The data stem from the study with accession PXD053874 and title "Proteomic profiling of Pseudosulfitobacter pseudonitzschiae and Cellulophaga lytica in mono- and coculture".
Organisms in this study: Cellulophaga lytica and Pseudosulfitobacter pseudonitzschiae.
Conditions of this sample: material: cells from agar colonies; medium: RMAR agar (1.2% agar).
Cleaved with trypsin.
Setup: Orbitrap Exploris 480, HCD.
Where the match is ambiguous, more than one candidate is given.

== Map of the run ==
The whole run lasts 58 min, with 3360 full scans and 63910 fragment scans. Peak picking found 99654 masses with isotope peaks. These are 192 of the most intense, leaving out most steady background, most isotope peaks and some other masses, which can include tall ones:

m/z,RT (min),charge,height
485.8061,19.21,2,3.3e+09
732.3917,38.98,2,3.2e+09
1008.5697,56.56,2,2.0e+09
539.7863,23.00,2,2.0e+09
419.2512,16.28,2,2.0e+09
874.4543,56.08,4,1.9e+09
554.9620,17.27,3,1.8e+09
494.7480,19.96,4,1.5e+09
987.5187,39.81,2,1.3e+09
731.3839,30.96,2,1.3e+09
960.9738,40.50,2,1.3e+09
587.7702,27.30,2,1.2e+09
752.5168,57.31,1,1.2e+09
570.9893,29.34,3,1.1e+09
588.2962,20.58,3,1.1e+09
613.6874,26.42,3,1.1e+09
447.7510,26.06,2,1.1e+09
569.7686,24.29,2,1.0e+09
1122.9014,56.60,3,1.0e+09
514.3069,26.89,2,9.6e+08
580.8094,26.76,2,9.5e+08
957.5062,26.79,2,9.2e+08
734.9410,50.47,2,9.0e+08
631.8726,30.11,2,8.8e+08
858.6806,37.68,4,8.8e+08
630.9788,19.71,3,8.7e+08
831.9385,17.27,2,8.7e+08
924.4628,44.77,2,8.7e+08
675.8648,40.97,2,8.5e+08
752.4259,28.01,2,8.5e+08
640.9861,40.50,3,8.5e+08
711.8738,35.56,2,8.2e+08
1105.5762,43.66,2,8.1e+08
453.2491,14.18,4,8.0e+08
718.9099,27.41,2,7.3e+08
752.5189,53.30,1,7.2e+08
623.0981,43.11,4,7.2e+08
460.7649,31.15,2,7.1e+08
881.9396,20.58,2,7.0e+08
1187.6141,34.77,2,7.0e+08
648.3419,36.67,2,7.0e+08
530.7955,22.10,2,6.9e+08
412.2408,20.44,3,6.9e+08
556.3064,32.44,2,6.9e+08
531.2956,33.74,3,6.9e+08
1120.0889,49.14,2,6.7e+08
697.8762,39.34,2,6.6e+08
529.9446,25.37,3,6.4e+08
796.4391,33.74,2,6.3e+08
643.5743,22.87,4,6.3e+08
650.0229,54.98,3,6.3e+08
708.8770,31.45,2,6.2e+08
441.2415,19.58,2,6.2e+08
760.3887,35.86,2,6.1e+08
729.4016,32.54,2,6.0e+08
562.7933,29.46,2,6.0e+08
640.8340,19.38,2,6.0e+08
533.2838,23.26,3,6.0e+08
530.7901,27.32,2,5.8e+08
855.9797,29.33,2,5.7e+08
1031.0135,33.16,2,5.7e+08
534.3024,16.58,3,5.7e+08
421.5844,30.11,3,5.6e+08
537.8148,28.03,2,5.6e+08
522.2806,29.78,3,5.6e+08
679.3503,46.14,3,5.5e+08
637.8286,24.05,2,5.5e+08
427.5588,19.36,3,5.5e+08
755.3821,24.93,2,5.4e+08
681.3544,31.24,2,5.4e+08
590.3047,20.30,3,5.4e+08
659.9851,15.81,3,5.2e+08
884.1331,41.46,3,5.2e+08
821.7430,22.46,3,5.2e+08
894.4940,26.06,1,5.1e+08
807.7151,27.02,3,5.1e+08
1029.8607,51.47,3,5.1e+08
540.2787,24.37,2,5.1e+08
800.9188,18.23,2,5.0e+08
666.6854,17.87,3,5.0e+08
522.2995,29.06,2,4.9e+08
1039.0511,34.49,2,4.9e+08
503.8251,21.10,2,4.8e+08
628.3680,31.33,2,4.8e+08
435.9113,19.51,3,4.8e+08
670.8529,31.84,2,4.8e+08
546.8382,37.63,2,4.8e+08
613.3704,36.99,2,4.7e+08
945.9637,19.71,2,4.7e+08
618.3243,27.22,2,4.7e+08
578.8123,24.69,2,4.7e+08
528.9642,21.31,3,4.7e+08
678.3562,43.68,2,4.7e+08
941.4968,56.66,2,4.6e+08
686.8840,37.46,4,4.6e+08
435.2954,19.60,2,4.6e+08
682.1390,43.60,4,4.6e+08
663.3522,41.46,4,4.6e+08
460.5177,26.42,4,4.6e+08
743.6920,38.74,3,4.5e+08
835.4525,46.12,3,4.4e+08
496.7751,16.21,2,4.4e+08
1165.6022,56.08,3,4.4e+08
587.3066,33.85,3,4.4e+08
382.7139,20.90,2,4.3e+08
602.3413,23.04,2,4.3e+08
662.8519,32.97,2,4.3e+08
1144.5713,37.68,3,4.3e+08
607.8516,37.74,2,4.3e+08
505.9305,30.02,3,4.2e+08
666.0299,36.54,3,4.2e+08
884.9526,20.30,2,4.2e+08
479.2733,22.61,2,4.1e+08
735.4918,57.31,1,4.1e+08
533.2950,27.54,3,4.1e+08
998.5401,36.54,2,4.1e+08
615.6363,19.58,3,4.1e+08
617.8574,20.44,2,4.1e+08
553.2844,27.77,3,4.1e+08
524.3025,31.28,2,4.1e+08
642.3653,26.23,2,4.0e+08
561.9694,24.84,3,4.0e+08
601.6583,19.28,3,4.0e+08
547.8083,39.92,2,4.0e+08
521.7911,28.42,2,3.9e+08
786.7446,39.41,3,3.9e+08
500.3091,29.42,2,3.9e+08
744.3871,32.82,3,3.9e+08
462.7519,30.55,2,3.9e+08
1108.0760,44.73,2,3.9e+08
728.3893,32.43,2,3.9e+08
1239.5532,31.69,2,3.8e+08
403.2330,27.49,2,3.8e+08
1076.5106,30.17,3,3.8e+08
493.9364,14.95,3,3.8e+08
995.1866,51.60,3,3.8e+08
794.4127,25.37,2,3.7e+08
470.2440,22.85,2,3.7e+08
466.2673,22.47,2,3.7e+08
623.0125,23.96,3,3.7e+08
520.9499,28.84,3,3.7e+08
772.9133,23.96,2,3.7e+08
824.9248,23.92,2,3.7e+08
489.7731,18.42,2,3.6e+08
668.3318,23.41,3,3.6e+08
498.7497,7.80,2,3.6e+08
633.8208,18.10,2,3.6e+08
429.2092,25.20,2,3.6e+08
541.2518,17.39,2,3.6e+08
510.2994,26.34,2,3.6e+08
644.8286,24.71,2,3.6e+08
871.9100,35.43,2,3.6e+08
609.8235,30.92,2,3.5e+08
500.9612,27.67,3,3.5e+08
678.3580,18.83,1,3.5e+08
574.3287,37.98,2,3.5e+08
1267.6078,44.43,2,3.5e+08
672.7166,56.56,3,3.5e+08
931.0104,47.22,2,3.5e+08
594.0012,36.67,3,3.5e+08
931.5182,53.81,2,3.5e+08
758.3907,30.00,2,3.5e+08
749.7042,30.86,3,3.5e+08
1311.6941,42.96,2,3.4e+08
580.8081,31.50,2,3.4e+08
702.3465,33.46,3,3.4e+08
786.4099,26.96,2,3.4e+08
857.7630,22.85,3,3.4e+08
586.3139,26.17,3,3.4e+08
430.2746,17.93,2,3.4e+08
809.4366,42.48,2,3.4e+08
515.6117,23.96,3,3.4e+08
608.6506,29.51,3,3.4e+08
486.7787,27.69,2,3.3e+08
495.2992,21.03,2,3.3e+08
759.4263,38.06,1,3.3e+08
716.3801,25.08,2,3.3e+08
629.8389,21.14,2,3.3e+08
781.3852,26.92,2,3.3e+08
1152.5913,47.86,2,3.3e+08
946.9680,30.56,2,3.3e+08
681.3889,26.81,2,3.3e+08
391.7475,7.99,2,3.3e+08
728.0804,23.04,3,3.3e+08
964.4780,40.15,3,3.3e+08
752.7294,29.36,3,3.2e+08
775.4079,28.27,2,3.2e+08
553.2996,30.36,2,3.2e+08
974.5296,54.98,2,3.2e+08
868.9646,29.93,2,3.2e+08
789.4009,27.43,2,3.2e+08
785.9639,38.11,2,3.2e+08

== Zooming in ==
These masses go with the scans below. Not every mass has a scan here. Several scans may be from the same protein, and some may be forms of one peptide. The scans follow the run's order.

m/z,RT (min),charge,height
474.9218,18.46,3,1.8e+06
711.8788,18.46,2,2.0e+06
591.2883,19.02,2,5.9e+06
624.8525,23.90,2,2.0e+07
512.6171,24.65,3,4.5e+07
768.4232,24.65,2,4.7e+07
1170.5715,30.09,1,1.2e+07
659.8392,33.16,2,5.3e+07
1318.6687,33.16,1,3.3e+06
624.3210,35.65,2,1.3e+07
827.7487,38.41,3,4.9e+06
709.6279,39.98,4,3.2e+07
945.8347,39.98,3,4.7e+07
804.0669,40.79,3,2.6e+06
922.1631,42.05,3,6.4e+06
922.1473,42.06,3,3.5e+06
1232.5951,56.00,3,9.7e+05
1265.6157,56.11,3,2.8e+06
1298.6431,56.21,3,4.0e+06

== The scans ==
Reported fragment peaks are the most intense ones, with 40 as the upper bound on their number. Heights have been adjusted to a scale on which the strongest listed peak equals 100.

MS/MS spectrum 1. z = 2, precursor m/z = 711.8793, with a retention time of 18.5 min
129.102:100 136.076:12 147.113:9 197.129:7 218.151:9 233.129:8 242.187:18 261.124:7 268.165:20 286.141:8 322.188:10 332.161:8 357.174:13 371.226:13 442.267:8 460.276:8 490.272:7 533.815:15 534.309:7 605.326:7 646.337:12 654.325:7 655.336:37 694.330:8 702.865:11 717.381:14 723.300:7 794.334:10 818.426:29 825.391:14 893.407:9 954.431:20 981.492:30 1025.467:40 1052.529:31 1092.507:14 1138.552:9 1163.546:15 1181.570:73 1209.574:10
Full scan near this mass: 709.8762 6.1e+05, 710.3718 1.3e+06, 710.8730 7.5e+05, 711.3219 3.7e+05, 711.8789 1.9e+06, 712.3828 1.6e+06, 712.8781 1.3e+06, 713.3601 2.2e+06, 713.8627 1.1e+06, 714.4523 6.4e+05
Peak labels: 147.113 = y1; 218.151 = y2; 460.276 = y4; 646.337 = y6; 717.381 = y7; 818.426 = y8; 981.492 = y9; 1052.529 = y10; 1181.570 = y11; 655.336 = y12²⁺; 242.187 = b2; 371.226 = b3; 442.267 = b4; 605.326 = b5; 129.102 = y1-H2O; 1163.546 = y11-H2O; 702.865 = prec-H2O²⁺; 136.076 = imm(Y)
Possible identities:
  IKEAYTAADELAK [99%]

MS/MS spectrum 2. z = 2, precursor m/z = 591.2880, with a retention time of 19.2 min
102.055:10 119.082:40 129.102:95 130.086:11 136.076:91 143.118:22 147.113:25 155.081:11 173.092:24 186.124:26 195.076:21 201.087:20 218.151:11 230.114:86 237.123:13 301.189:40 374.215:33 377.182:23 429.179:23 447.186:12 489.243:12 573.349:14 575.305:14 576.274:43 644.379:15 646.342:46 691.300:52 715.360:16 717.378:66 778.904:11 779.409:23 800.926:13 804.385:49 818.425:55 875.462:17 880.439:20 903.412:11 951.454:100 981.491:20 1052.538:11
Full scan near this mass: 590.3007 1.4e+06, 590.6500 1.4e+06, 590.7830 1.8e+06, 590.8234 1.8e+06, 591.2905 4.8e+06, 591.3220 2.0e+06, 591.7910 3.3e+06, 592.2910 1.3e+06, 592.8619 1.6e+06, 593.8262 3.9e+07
Relative to scan 1, the neutral mass is about 241.18 Da lighter. Recurring here: scan 1's y1, y2, y6, y7, y8 and y9. Shifted by that mass: that scan's b4 to 201.087 (b2 here).
Peak labels: 147.113 = y1; 218.151 = y2; 575.305 = y5; 646.342 = y6; 717.378 = y7; 818.425 = y8; 981.491 = y9; 201.087 = b2; 129.102 = y1-H2O; 130.086 = y1-NH3; 447.186 = b4-H2O; 102.055 = a1; 173.092 = a2; 136.076 = imm(Y)
Possible identities:
  EAYTAADELAK [99%]

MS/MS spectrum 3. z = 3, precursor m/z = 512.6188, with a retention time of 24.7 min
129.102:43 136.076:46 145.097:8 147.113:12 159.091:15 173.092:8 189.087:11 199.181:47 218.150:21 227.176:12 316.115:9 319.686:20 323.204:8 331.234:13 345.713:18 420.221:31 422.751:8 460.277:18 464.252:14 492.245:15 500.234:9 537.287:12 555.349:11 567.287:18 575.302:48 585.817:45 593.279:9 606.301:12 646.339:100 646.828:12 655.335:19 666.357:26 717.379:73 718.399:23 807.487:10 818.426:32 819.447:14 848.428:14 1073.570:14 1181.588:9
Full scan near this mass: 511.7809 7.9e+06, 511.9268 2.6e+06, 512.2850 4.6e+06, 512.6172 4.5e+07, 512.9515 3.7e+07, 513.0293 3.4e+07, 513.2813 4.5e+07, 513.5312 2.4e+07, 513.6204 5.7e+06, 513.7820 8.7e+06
Compared with scan 1, the neutral mass is about 113.09 Da heavier. The peaks in common include scan 1's y1, y2, y4, y6, y7, y8 and y12²⁺. Shifted by that mass: that scan's b4 to 555.349 (b5 here).
Peak labels: 147.113 = y1; 218.150 = y2; 331.234 = y3; 460.277 = y4; 575.302 = y5; 646.339 = y6; 717.379 = y7; 818.426 = y8; 655.335 = y12²⁺; 227.176 = b2; 555.349 = b5; 129.102 = y1-H2O; 646.828 = y12-NH3²⁺; 199.181 = a2; 145.097 = TA-CO internal; 173.092 = TA internal; 316.115 = ADE internal; 492.245 = KEAY internal; 136.076 = imm(Y)
Possible identities:
  IIKEAYTAADELAK [99%]
Likely also present: STIHQVVNPPKELWGTSR, charge 4, m/z 513.03; its peaks: 189.087 = b2; 420.221 = y4; 567.287 = b5; 606.301 = y5; 666.357 = b6; 848.428 = y7; 1073.570 = b10

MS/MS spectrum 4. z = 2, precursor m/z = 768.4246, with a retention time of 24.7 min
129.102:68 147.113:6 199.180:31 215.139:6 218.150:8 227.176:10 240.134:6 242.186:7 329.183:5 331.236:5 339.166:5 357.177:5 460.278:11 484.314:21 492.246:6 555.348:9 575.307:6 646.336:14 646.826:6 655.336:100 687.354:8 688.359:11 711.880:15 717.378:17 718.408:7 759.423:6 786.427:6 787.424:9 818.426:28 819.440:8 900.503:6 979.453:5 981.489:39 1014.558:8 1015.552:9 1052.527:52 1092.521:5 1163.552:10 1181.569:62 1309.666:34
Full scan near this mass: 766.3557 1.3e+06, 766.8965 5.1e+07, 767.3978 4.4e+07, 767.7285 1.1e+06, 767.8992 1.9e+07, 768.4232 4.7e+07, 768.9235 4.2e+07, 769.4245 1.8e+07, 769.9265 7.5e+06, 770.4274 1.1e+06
The same neutral mass as scan 3, at another charge and at about the same time. The peaks in common include scan 3's y2, y3, y4, y5, y6, y7, y8 and y12²⁺.
Peak labels: 147.113 = y1; 218.150 = y2; 331.236 = y3; 460.278 = y4; 575.307 = y5; 646.336 = y6; 717.378 = y7; 818.426 = y8; 981.489 = y9; 1052.527 = y10; 1181.569 = y11; 1309.666 = y12; 655.336 = y12²⁺; 711.880 = y13²⁺; 227.176 = b2; 484.314 = b4; 555.348 = b5; 718.408 = b6; 129.102 = y1-H2O; 1163.552 = y11-H2O; 646.826 = y12-NH3²⁺; 199.180 = a2; 242.186 = IK internal; 329.183 = KEA internal; 492.246 = KEAY internal
Possible identities:
  IIKEAYTAADELAK [99%]

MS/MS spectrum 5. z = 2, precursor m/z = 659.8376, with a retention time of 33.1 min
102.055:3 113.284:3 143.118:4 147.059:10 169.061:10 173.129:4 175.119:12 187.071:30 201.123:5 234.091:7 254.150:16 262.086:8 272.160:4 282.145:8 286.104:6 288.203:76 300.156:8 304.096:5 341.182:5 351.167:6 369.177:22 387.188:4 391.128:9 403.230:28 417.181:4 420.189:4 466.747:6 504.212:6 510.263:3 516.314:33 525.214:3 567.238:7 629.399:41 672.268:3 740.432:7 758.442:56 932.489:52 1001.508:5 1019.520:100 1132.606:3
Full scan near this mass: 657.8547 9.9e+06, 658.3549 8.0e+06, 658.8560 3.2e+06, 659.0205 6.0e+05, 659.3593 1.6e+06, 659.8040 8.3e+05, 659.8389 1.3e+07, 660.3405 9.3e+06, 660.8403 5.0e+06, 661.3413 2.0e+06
Peak labels: 175.119 = y1; 288.203 = y2; 403.230 = y3; 516.314 = y4; 629.399 = y5; 758.442 = y6; 932.489 = y7; 466.747 = y7²⁺; 1019.520 = y8; 510.263 = y8²⁺; 1132.606 = y9; 187.071 = b2; 300.156 = b3; 387.188 = b4; 740.432 = y6-H2O; 1001.508 = y8-H2O; 169.061 = b2-H2O; 282.145 = b3-H2O; 369.177 = b4-H2O; 672.268 = b6-H2O; 102.055 = a1; 272.160 = a3; 173.129 = IS-CO internal; 201.123 = IS internal; 234.091 = SC[+71.0371]-CO internal; 262.086 = SC[+71.0371] internal; 304.096 = C[+71.0371]E internal; 391.128 = SC[+71.0371]E internal; 417.181 = C[+71.0371]EI internal; 504.212 = ISC[+71.0371]E internal
Possible identities:
  EGISC[+71.0371]EIIDLR [90%]

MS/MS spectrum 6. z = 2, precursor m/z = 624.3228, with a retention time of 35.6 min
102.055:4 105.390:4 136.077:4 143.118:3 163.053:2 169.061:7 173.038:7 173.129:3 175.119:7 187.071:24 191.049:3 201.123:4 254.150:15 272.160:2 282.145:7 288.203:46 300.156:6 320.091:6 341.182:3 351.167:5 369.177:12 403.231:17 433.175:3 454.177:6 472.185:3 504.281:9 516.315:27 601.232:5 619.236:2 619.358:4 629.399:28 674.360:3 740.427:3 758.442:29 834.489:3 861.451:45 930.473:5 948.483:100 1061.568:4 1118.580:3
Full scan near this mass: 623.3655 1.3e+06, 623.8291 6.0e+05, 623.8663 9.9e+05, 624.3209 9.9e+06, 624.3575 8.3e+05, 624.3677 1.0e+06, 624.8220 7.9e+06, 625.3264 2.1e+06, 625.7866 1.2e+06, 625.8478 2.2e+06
Compared with scan 5, this peptide measures about 71.03 Da lighter. Shared peaks include scan 5's b2, b3, y1, y2, y3, y4, y5 and y6. Shifted by that mass: scan 5's y7 to 861.451, y8 to 948.483, y9 to 1061.568.
Peak labels: 175.119 = y1; 288.203 = y2; 403.231 = y3; 516.315 = y4; 629.399 = y5; 758.442 = y6; 861.451 = y7; 948.483 = y8; 1061.568 = y9; 1118.580 = y10; 187.071 = b2; 300.156 = b3; 619.236 = b6; 740.427 = y6-H2O; 930.473 = y8-H2O; 169.061 = b2-H2O; 282.145 = b3-H2O; 369.177 = b4-H2O; 472.185 = b5-H2O; 601.232 = b6-H2O; 102.055 = a1; 272.160 = a3; 163.053 = SC-CO internal; 173.038 = SC-H2O internal; 173.129 = IS-CO internal; 191.049 = SC internal; 201.123 = IS internal; 320.091 = SCE internal; 433.175 = ISCE internal
Possible identities:
  EGISCEIIDLR [90%]

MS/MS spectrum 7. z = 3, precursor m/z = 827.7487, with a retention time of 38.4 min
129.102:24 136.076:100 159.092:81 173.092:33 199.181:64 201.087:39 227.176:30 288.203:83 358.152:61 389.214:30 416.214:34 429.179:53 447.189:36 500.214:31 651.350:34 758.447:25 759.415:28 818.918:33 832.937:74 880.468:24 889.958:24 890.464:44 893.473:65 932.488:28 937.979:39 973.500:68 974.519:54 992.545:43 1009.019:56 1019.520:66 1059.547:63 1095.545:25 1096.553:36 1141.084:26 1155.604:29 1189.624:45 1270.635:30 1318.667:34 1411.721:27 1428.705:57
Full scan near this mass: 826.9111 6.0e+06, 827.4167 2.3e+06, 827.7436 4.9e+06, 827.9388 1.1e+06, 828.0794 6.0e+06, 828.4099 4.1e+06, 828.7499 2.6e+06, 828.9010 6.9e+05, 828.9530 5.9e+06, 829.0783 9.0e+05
Against scan 5, this peptide measures about 1162.56 Da heavier. Shared peaks include scan 5's y2, y6, y7 and y8.
Peak labels: 288.203 = y2; 758.447 = y6; 932.488 = y7; 1019.520 = y8; 1189.624 = y10; 1318.667 = y11; 880.468 = y15²⁺; 937.979 = y16²⁺; 973.500 = y17²⁺; 1009.019 = y18²⁺; 1059.547 = y19²⁺; 1141.084 = y20²⁺; 201.087 = b2; 447.189 = b4-H2O; 173.092 = a2; 199.181 = II-CO internal; 227.176 = II internal; 136.076 = imm(Y)
Possible identities:
  EAYTAADELAKEGISC[+71.0371]EIIDLR [90%]

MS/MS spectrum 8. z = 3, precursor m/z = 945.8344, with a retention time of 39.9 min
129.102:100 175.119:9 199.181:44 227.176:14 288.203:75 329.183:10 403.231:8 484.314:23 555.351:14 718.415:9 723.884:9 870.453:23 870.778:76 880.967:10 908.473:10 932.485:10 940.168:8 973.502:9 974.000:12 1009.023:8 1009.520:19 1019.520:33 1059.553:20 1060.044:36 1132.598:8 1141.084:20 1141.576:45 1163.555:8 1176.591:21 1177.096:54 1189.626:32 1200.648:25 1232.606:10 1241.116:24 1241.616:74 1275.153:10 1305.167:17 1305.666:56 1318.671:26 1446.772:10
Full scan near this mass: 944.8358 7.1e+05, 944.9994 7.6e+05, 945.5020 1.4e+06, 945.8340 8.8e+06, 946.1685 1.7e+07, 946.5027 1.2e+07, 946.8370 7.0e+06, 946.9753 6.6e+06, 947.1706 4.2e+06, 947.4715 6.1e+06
Relative to scan 7, the neutral mass is about 354.26 Da heavier. Recurring here: scan 7's y2, y7, y8, y10, y17²⁺, y18²⁺, y19²⁺ and y20²⁺. Shifted by that mass: scan 7's b2 to 555.351 (b5 here).
Peak labels: 175.119 = y1; 288.203 = y2; 403.231 = y3; 932.485 = y7; 1019.520 = y8; 1132.598 = y9; 1189.626 = y10; 1446.772 = y12; 723.884 = y12²⁺; 973.502 = y17²⁺; 1009.023 = y18²⁺; 1059.553 = y19²⁺; 1141.084 = y20²⁺; 1176.591 = y21²⁺; 1241.116 = y22²⁺; 1305.167 = y23²⁺; 227.176 = b2; 484.314 = b4; 555.351 = b5; 718.415 = b6; 1232.606 = y22-NH3²⁺; 199.181 = a2; 940.168 = prec-NH3³⁺; 329.183 = KEA internal; 974.000 = y17²⁺ isotope; 1009.520 = y18²⁺ isotope; 1141.576 = y20²⁺ isotope; 1177.096 = y21²⁺ isotope
Possible identities:
  IIKEAYTAADELAKEGISC[+71.0371]EIIDLR [90%]

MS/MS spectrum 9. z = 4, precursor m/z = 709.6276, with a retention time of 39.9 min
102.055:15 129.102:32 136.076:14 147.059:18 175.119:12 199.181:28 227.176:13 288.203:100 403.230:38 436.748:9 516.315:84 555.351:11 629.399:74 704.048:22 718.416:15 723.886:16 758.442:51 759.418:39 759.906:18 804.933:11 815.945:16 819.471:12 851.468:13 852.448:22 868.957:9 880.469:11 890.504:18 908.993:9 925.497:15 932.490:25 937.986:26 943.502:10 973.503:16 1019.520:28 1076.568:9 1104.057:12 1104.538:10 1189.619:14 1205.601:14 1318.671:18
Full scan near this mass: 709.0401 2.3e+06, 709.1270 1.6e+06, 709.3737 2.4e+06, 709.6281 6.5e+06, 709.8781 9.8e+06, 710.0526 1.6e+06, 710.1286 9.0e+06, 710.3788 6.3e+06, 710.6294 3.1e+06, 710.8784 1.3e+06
The same neutral mass as scan 8, at another charge and at about the same time. The peaks in common include that scan's y1, y2, y3, y7, y8, y10, y12²⁺ and y17²⁺.
Peak labels: 175.119 = y1; 288.203 = y2; 403.230 = y3; 516.315 = y4; 629.399 = y5; 758.442 = y6; 932.490 = y7; 1019.520 = y8; 1189.619 = y10; 723.886 = y12²⁺; 815.945 = y14²⁺; 880.469 = y15²⁺; 937.986 = y16²⁺; 973.503 = y17²⁺; 227.176 = b2; 555.351 = b5; 718.416 = b6; 819.471 = b7; 890.504 = b8; 1076.568 = b10; 1205.601 = b11; 759.418 = b14²⁺; 852.448 = b16²⁺; 908.993 = b17²⁺; 1104.057 = b20²⁺; 436.748 = b8-H2O²⁺; 943.502 = b18-H2O²⁺; 199.181 = a2; 102.055 = imm(E); 136.076 = imm(Y)
Possible identities:
  IIKEAYTAADELAKEGISC[+71.0371]EIIDLR [90%]

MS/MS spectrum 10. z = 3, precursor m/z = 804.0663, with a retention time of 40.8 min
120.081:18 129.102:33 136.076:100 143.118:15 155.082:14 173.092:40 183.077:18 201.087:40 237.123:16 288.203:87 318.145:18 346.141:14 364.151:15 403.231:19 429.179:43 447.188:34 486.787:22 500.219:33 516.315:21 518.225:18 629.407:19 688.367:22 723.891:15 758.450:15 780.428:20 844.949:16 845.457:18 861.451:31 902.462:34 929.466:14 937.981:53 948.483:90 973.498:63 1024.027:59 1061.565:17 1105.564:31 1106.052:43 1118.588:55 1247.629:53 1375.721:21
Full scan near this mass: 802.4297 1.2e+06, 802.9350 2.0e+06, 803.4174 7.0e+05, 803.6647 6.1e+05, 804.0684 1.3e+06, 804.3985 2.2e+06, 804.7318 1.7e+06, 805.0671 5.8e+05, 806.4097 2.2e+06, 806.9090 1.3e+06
Against scan 7, the neutral mass is about 71.05 Da lighter. Recurring here: scan 7's b2 and y2. Moved by the same mass, divided by the ion's charge: scan 7's y7 to 861.451, y8 to 948.483, y10 to 1118.588, y11 to 1247.629, y15²⁺ to 844.949.
Peak labels: 288.203 = y2; 403.231 = y3; 516.315 = y4; 861.451 = y7; 948.483 = y8; 1061.565 = y9; 1118.588 = y10; 1247.629 = y11; 1375.721 = y12; 688.367 = y12²⁺; 723.891 = y13²⁺; 780.428 = y14²⁺; 844.949 = y15²⁺; 902.462 = y16²⁺; 937.981 = y17²⁺; 973.498 = y18²⁺; 1024.027 = y19²⁺; 1105.564 = y20²⁺; 201.087 = b2; 364.151 = b3; 929.466 = y17-NH3²⁺; 183.077 = b2-H2O; 346.141 = b3-H2O; 447.188 = b4-H2O; 518.225 = b5-H2O; 173.092 = a2; 136.076 = imm(Y); 845.457 = y15²⁺ isotope
Possible identities:
  EAYTAADELAKEGISCEIIDLR [90%]

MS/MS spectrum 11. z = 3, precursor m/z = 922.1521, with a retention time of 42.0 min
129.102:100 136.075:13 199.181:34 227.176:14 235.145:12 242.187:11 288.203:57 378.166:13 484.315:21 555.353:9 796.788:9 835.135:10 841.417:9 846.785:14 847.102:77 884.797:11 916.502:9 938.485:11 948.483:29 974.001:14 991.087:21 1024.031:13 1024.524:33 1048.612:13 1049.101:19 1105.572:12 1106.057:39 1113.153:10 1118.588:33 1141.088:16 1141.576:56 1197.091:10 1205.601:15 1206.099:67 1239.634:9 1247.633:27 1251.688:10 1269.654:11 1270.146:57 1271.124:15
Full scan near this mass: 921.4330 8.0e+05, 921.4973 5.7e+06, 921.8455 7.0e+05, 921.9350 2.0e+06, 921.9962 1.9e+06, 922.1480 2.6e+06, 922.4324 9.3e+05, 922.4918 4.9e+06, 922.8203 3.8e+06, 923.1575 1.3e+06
Relative to scan 9, the neutral mass is about 71.05 Da lighter. Recurring here: scan 9's b2, b5, b11 and y2. Moved by the same mass: scan 9's y8 to 948.483, y10 to 1118.588.
Peak labels: 288.203 = y2; 948.483 = y8; 1118.588 = y10; 1247.633 = y11; 1024.031 = y19²⁺; 1105.572 = y20²⁺; 1141.088 = y21²⁺; 1269.654 = y23²⁺; 227.176 = b2; 484.315 = b4; 555.353 = b5; 1205.601 = b11; 1197.091 = y22-NH3²⁺; 199.181 = a2; 136.075 = imm(Y)
Possible identities:
  IIKEAYTAADELAKEGISCEIIDLR [90%]

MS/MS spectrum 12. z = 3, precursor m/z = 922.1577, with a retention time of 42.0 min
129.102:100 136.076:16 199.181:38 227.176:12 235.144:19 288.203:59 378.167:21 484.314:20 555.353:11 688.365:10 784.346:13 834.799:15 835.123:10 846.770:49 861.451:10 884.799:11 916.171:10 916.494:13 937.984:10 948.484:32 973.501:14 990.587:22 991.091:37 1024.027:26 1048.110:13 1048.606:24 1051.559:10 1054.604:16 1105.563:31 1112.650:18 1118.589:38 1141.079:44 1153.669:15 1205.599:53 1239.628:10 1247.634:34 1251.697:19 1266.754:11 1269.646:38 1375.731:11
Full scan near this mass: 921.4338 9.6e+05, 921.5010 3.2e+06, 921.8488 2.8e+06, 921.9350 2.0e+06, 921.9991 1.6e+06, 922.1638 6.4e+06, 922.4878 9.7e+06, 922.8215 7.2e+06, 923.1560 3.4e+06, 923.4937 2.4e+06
The same precursor as scan 11 and at about the same time. The peaks in common include that scan's y2, y8, y10, y11, y19²⁺, y20²⁺, y21²⁺ and y23²⁺.
Peak labels: 288.203 = y2; 861.451 = y7; 948.484 = y8; 1118.589 = y10; 1247.634 = y11; 1375.731 = y12; 688.365 = y12²⁺; 937.984 = y17²⁺; 973.501 = y18²⁺; 1024.027 = y19²⁺; 1105.563 = y20²⁺; 1141.079 = y21²⁺; 1269.646 = y23²⁺; 846.770 = y23³⁺; 227.176 = b2; 484.314 = b4; 555.353 = b5; 1205.599 = b11; 199.181 = a2; 136.076 = imm(Y)
Possible identities:
  IIKEAYTAADELAKEGISCEIIDLR [90%]

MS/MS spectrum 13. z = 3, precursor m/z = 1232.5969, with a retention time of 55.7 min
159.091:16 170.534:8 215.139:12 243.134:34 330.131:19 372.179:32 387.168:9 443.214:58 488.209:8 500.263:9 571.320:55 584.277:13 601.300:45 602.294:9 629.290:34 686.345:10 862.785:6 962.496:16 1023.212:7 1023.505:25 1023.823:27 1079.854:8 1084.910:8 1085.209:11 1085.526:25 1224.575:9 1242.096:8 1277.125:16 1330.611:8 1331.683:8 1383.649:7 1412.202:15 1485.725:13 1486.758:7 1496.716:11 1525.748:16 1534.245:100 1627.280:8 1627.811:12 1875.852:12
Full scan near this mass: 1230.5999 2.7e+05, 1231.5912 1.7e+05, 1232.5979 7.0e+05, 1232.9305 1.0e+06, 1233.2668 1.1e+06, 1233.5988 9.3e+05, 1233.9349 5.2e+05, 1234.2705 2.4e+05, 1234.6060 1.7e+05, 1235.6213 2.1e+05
Peak labels: 571.320 = y5; 686.345 = y6; 962.496 = y8; 1224.575 = y10; 1496.716 = y13; 1277.125 = y22²⁺; 1383.649 = y24²⁺; 1412.202 = y25²⁺; 1485.725 = y26²⁺; 1534.245 = y27²⁺; 1627.280 = y28²⁺; 243.134 = b2; 372.179 = b3; 443.214 = b4; 629.290 = b5; 1525.748 = y27-NH3²⁺; 215.139 = a2; 601.300 = a5; 330.131 = EEA internal; 387.168 = EAW internal; 159.091 = imm(W)
Possible identities:
  LEEAWPFGNVATEITYHIQSNAFDYLDAPVER [90%]

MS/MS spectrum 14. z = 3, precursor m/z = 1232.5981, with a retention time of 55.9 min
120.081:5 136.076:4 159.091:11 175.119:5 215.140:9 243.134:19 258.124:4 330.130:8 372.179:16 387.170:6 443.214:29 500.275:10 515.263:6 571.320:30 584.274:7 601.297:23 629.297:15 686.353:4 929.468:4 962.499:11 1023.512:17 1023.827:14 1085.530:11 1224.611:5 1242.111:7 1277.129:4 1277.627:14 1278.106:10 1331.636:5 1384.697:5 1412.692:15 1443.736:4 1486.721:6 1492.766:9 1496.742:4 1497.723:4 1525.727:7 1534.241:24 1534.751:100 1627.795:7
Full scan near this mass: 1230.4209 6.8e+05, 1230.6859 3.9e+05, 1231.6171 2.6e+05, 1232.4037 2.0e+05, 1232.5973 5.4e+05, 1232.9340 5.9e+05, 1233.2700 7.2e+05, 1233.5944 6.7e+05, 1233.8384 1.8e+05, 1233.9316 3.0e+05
The same precursor as scan 13 and at about the same time. The peaks in common include that scan's b3, b4, b5, y5, y6, y8, y22²⁺ and y27²⁺.
Peak labels: 175.119 = y1; 500.275 = y4; 571.320 = y5; 686.353 = y6; 962.499 = y8; 1224.611 = y10; 1277.129 = y22²⁺; 1534.241 = y27²⁺; 243.134 = b2; 372.179 = b3; 443.214 = b4; 629.297 = b5; 1277.627 = y11-H2O; 1525.727 = y27-NH3²⁺; 215.140 = a2; 601.297 = a5; 258.124 = AW internal; 330.130 = EEA internal; 387.170 = EAW internal; 515.263 = ITYH internal; 120.081 = imm(F); 136.076 = imm(Y); 159.091 = imm(W)
Possible identities:
  LEEAWPFGNVATEITYHIQSNAFDYLDAPVER [90%]

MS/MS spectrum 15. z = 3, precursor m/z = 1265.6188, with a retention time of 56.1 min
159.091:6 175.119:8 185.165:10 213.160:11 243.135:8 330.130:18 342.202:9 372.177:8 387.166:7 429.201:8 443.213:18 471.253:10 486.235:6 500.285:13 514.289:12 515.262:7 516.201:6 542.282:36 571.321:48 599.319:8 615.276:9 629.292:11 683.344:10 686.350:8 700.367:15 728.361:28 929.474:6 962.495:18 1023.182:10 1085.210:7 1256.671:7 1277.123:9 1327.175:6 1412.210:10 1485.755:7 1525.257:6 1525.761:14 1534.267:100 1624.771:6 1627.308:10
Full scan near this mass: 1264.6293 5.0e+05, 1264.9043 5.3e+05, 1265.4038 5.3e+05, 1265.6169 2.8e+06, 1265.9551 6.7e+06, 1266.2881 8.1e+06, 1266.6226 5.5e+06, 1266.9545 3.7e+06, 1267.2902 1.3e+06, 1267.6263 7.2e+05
Compared with scan 14, this peptide measures about 99.06 Da heavier. The peaks in common include scan 14's y1, y4, y5, y6, y8, y22²⁺ and y27²⁺. Shifted by that mass: scan 14's b2 to 342.202 (b3 here), b3 to 471.253 (b4 here), b4 to 542.282 (b5 here), b5 to 728.361 (b6 here).
Peak labels: 175.119 = y1; 500.285 = y4; 571.321 = y5; 686.350 = y6; 962.495 = y8; 1624.771 = y14; 1277.123 = y22²⁺; 1412.210 = y25²⁺; 1534.267 = y27²⁺; 1627.308 = y28²⁺; 213.160 = b2; 342.202 = b3; 471.253 = b4; 542.282 = b5; 728.361 = b6; 1525.257 = y27-H2O²⁺; 1525.761 = b14-H2O; 185.165 = a2; 514.289 = a5; 700.367 = a6; 243.135 = LE internal; 330.130 = EEA internal; 372.177 = LEE internal; 387.166 = EAW internal; 443.213 = LEEA internal; 515.262 = ITYH internal; 159.091 = imm(W)
Possible identities:
  VLEEAWPFGNVATEITYHIQSNAFDYLDAPVER [90%]

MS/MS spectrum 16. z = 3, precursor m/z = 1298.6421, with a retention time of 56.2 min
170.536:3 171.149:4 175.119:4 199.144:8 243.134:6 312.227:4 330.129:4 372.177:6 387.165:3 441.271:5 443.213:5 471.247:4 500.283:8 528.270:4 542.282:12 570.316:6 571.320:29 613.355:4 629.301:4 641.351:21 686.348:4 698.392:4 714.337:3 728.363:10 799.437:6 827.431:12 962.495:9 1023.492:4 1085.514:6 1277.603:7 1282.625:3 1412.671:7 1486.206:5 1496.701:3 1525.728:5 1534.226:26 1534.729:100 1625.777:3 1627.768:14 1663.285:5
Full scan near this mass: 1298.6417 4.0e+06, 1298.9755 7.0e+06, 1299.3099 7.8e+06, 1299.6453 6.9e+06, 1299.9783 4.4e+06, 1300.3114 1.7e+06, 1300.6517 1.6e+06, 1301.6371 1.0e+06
Relative to scan 15, this peptide measures about 99.07 Da heavier. Shared peaks include that scan's y1, y4, y5, y6 and y8. Shifted by that mass: that scan's b2 to 312.227 (b3 here), b3 to 441.271 (b4 here), b4 to 570.316 (b5 here), b5 to 641.351 (b6 here), b6 to 827.431 (b7 here).
Peak labels: 175.119 = y1; 500.283 = y4; 571.320 = y5; 686.348 = y6; 799.437 = y7; 962.495 = y8; 1496.701 = y13; 199.144 = b2; 312.227 = b3; 441.271 = b4; 570.316 = b5; 641.351 = b6; 827.431 = b7; 1525.728 = y27-NH3²⁺; 1625.777 = b15-NH3; 171.149 = a2; 613.355 = a6; 243.134 = LE internal; 330.129 = EEA internal; 372.177 = LEE internal; 387.165 = EAW internal; 443.213 = LEEA internal; 471.247 = VLEE internal
Possible identities:
  VVLEEAWPFGNVATEITYHIQSNAFDYLDAPVER [90%]

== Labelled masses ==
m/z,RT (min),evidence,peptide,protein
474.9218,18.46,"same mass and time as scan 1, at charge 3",IKEAYTAADELAK,Pyruvate dehydrogenase (Acetyl-transferring) (F0RD77)
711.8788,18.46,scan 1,IKEAYTAADELAK,Pyruvate dehydrogenase (Acetyl-transferring) (F0RD77)
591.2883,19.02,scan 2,EAYTAADELAK,Pyruvate dehydrogenase (Acetyl-transferring) (F0RD77)
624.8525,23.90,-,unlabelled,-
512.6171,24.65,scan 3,IIKEAYTAADELAK,Pyruvate dehydrogenase (Acetyl-transferring) (F0RD77)
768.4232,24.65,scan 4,IIKEAYTAADELAK,Pyruvate dehydrogenase (Acetyl-transferring) (F0RD77)
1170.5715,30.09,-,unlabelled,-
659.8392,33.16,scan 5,EGISC[+71.0371]EIIDLR,Pyruvate dehydrogenase (Acetyl-transferring) (F0RD77)
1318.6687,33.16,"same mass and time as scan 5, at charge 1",EGISC[+71.0371]EIIDLR,Pyruvate dehydrogenase (Acetyl-transferring) (F0RD77)
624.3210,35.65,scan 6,EGISCEIIDLR,Pyruvate dehydrogenase (Acetyl-transferring) (F0RD77)
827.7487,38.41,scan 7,EAYTAADELAKEGISC[+71.0371]EIIDLR,Pyruvate dehydrogenase (Acetyl-transferring) (F0RD77)
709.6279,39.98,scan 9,IIKEAYTAADELAKEGISC[+71.0371]EIIDLR,Pyruvate dehydrogenase (Acetyl-transferring) (F0RD77)
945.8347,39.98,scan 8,IIKEAYTAADELAKEGISC[+71.0371]EIIDLR,Pyruvate dehydrogenase (Acetyl-transferring) (F0RD77)
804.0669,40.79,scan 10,EAYTAADELAKEGISCEIIDLR,Pyruvate dehydrogenase (Acetyl-transferring) (F0RD77)
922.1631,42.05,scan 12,IIKEAYTAADELAKEGISCEIIDLR,Pyruvate dehydrogenase (Acetyl-transferring) (F0RD77)
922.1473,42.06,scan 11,IIKEAYTAADELAKEGISCEIIDLR,Pyruvate dehydrogenase (Acetyl-transferring) (F0RD77)
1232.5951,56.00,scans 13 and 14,LEEAWPFGNVATEITYHIQSNAFDYLDAPVER,Pyruvate dehydrogenase (Acetyl-transferring) (F0RD77)
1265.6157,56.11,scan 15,VLEEAWPFGNVATEITYHIQSNAFDYLDAPVER,Pyruvate dehydrogenase (Acetyl-transferring) (F0RD77)
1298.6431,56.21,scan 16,VVLEEAWPFGNVATEITYHIQSNAFDYLDAPVER,Pyruvate dehydrogenase (Acetyl-transferring) (F0RD77)

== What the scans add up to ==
- Scans 1, 2, 3, 4, 5, 6, 7, 8, 9, 10, 11, 12, 13, 14, 15 and 16: 9 peptides of Pyruvate dehydrogenase (Acetyl-transferring) (Celly_1956, F0RD77). These scans cover residues 212-236 and 257-290 of its 325 residues.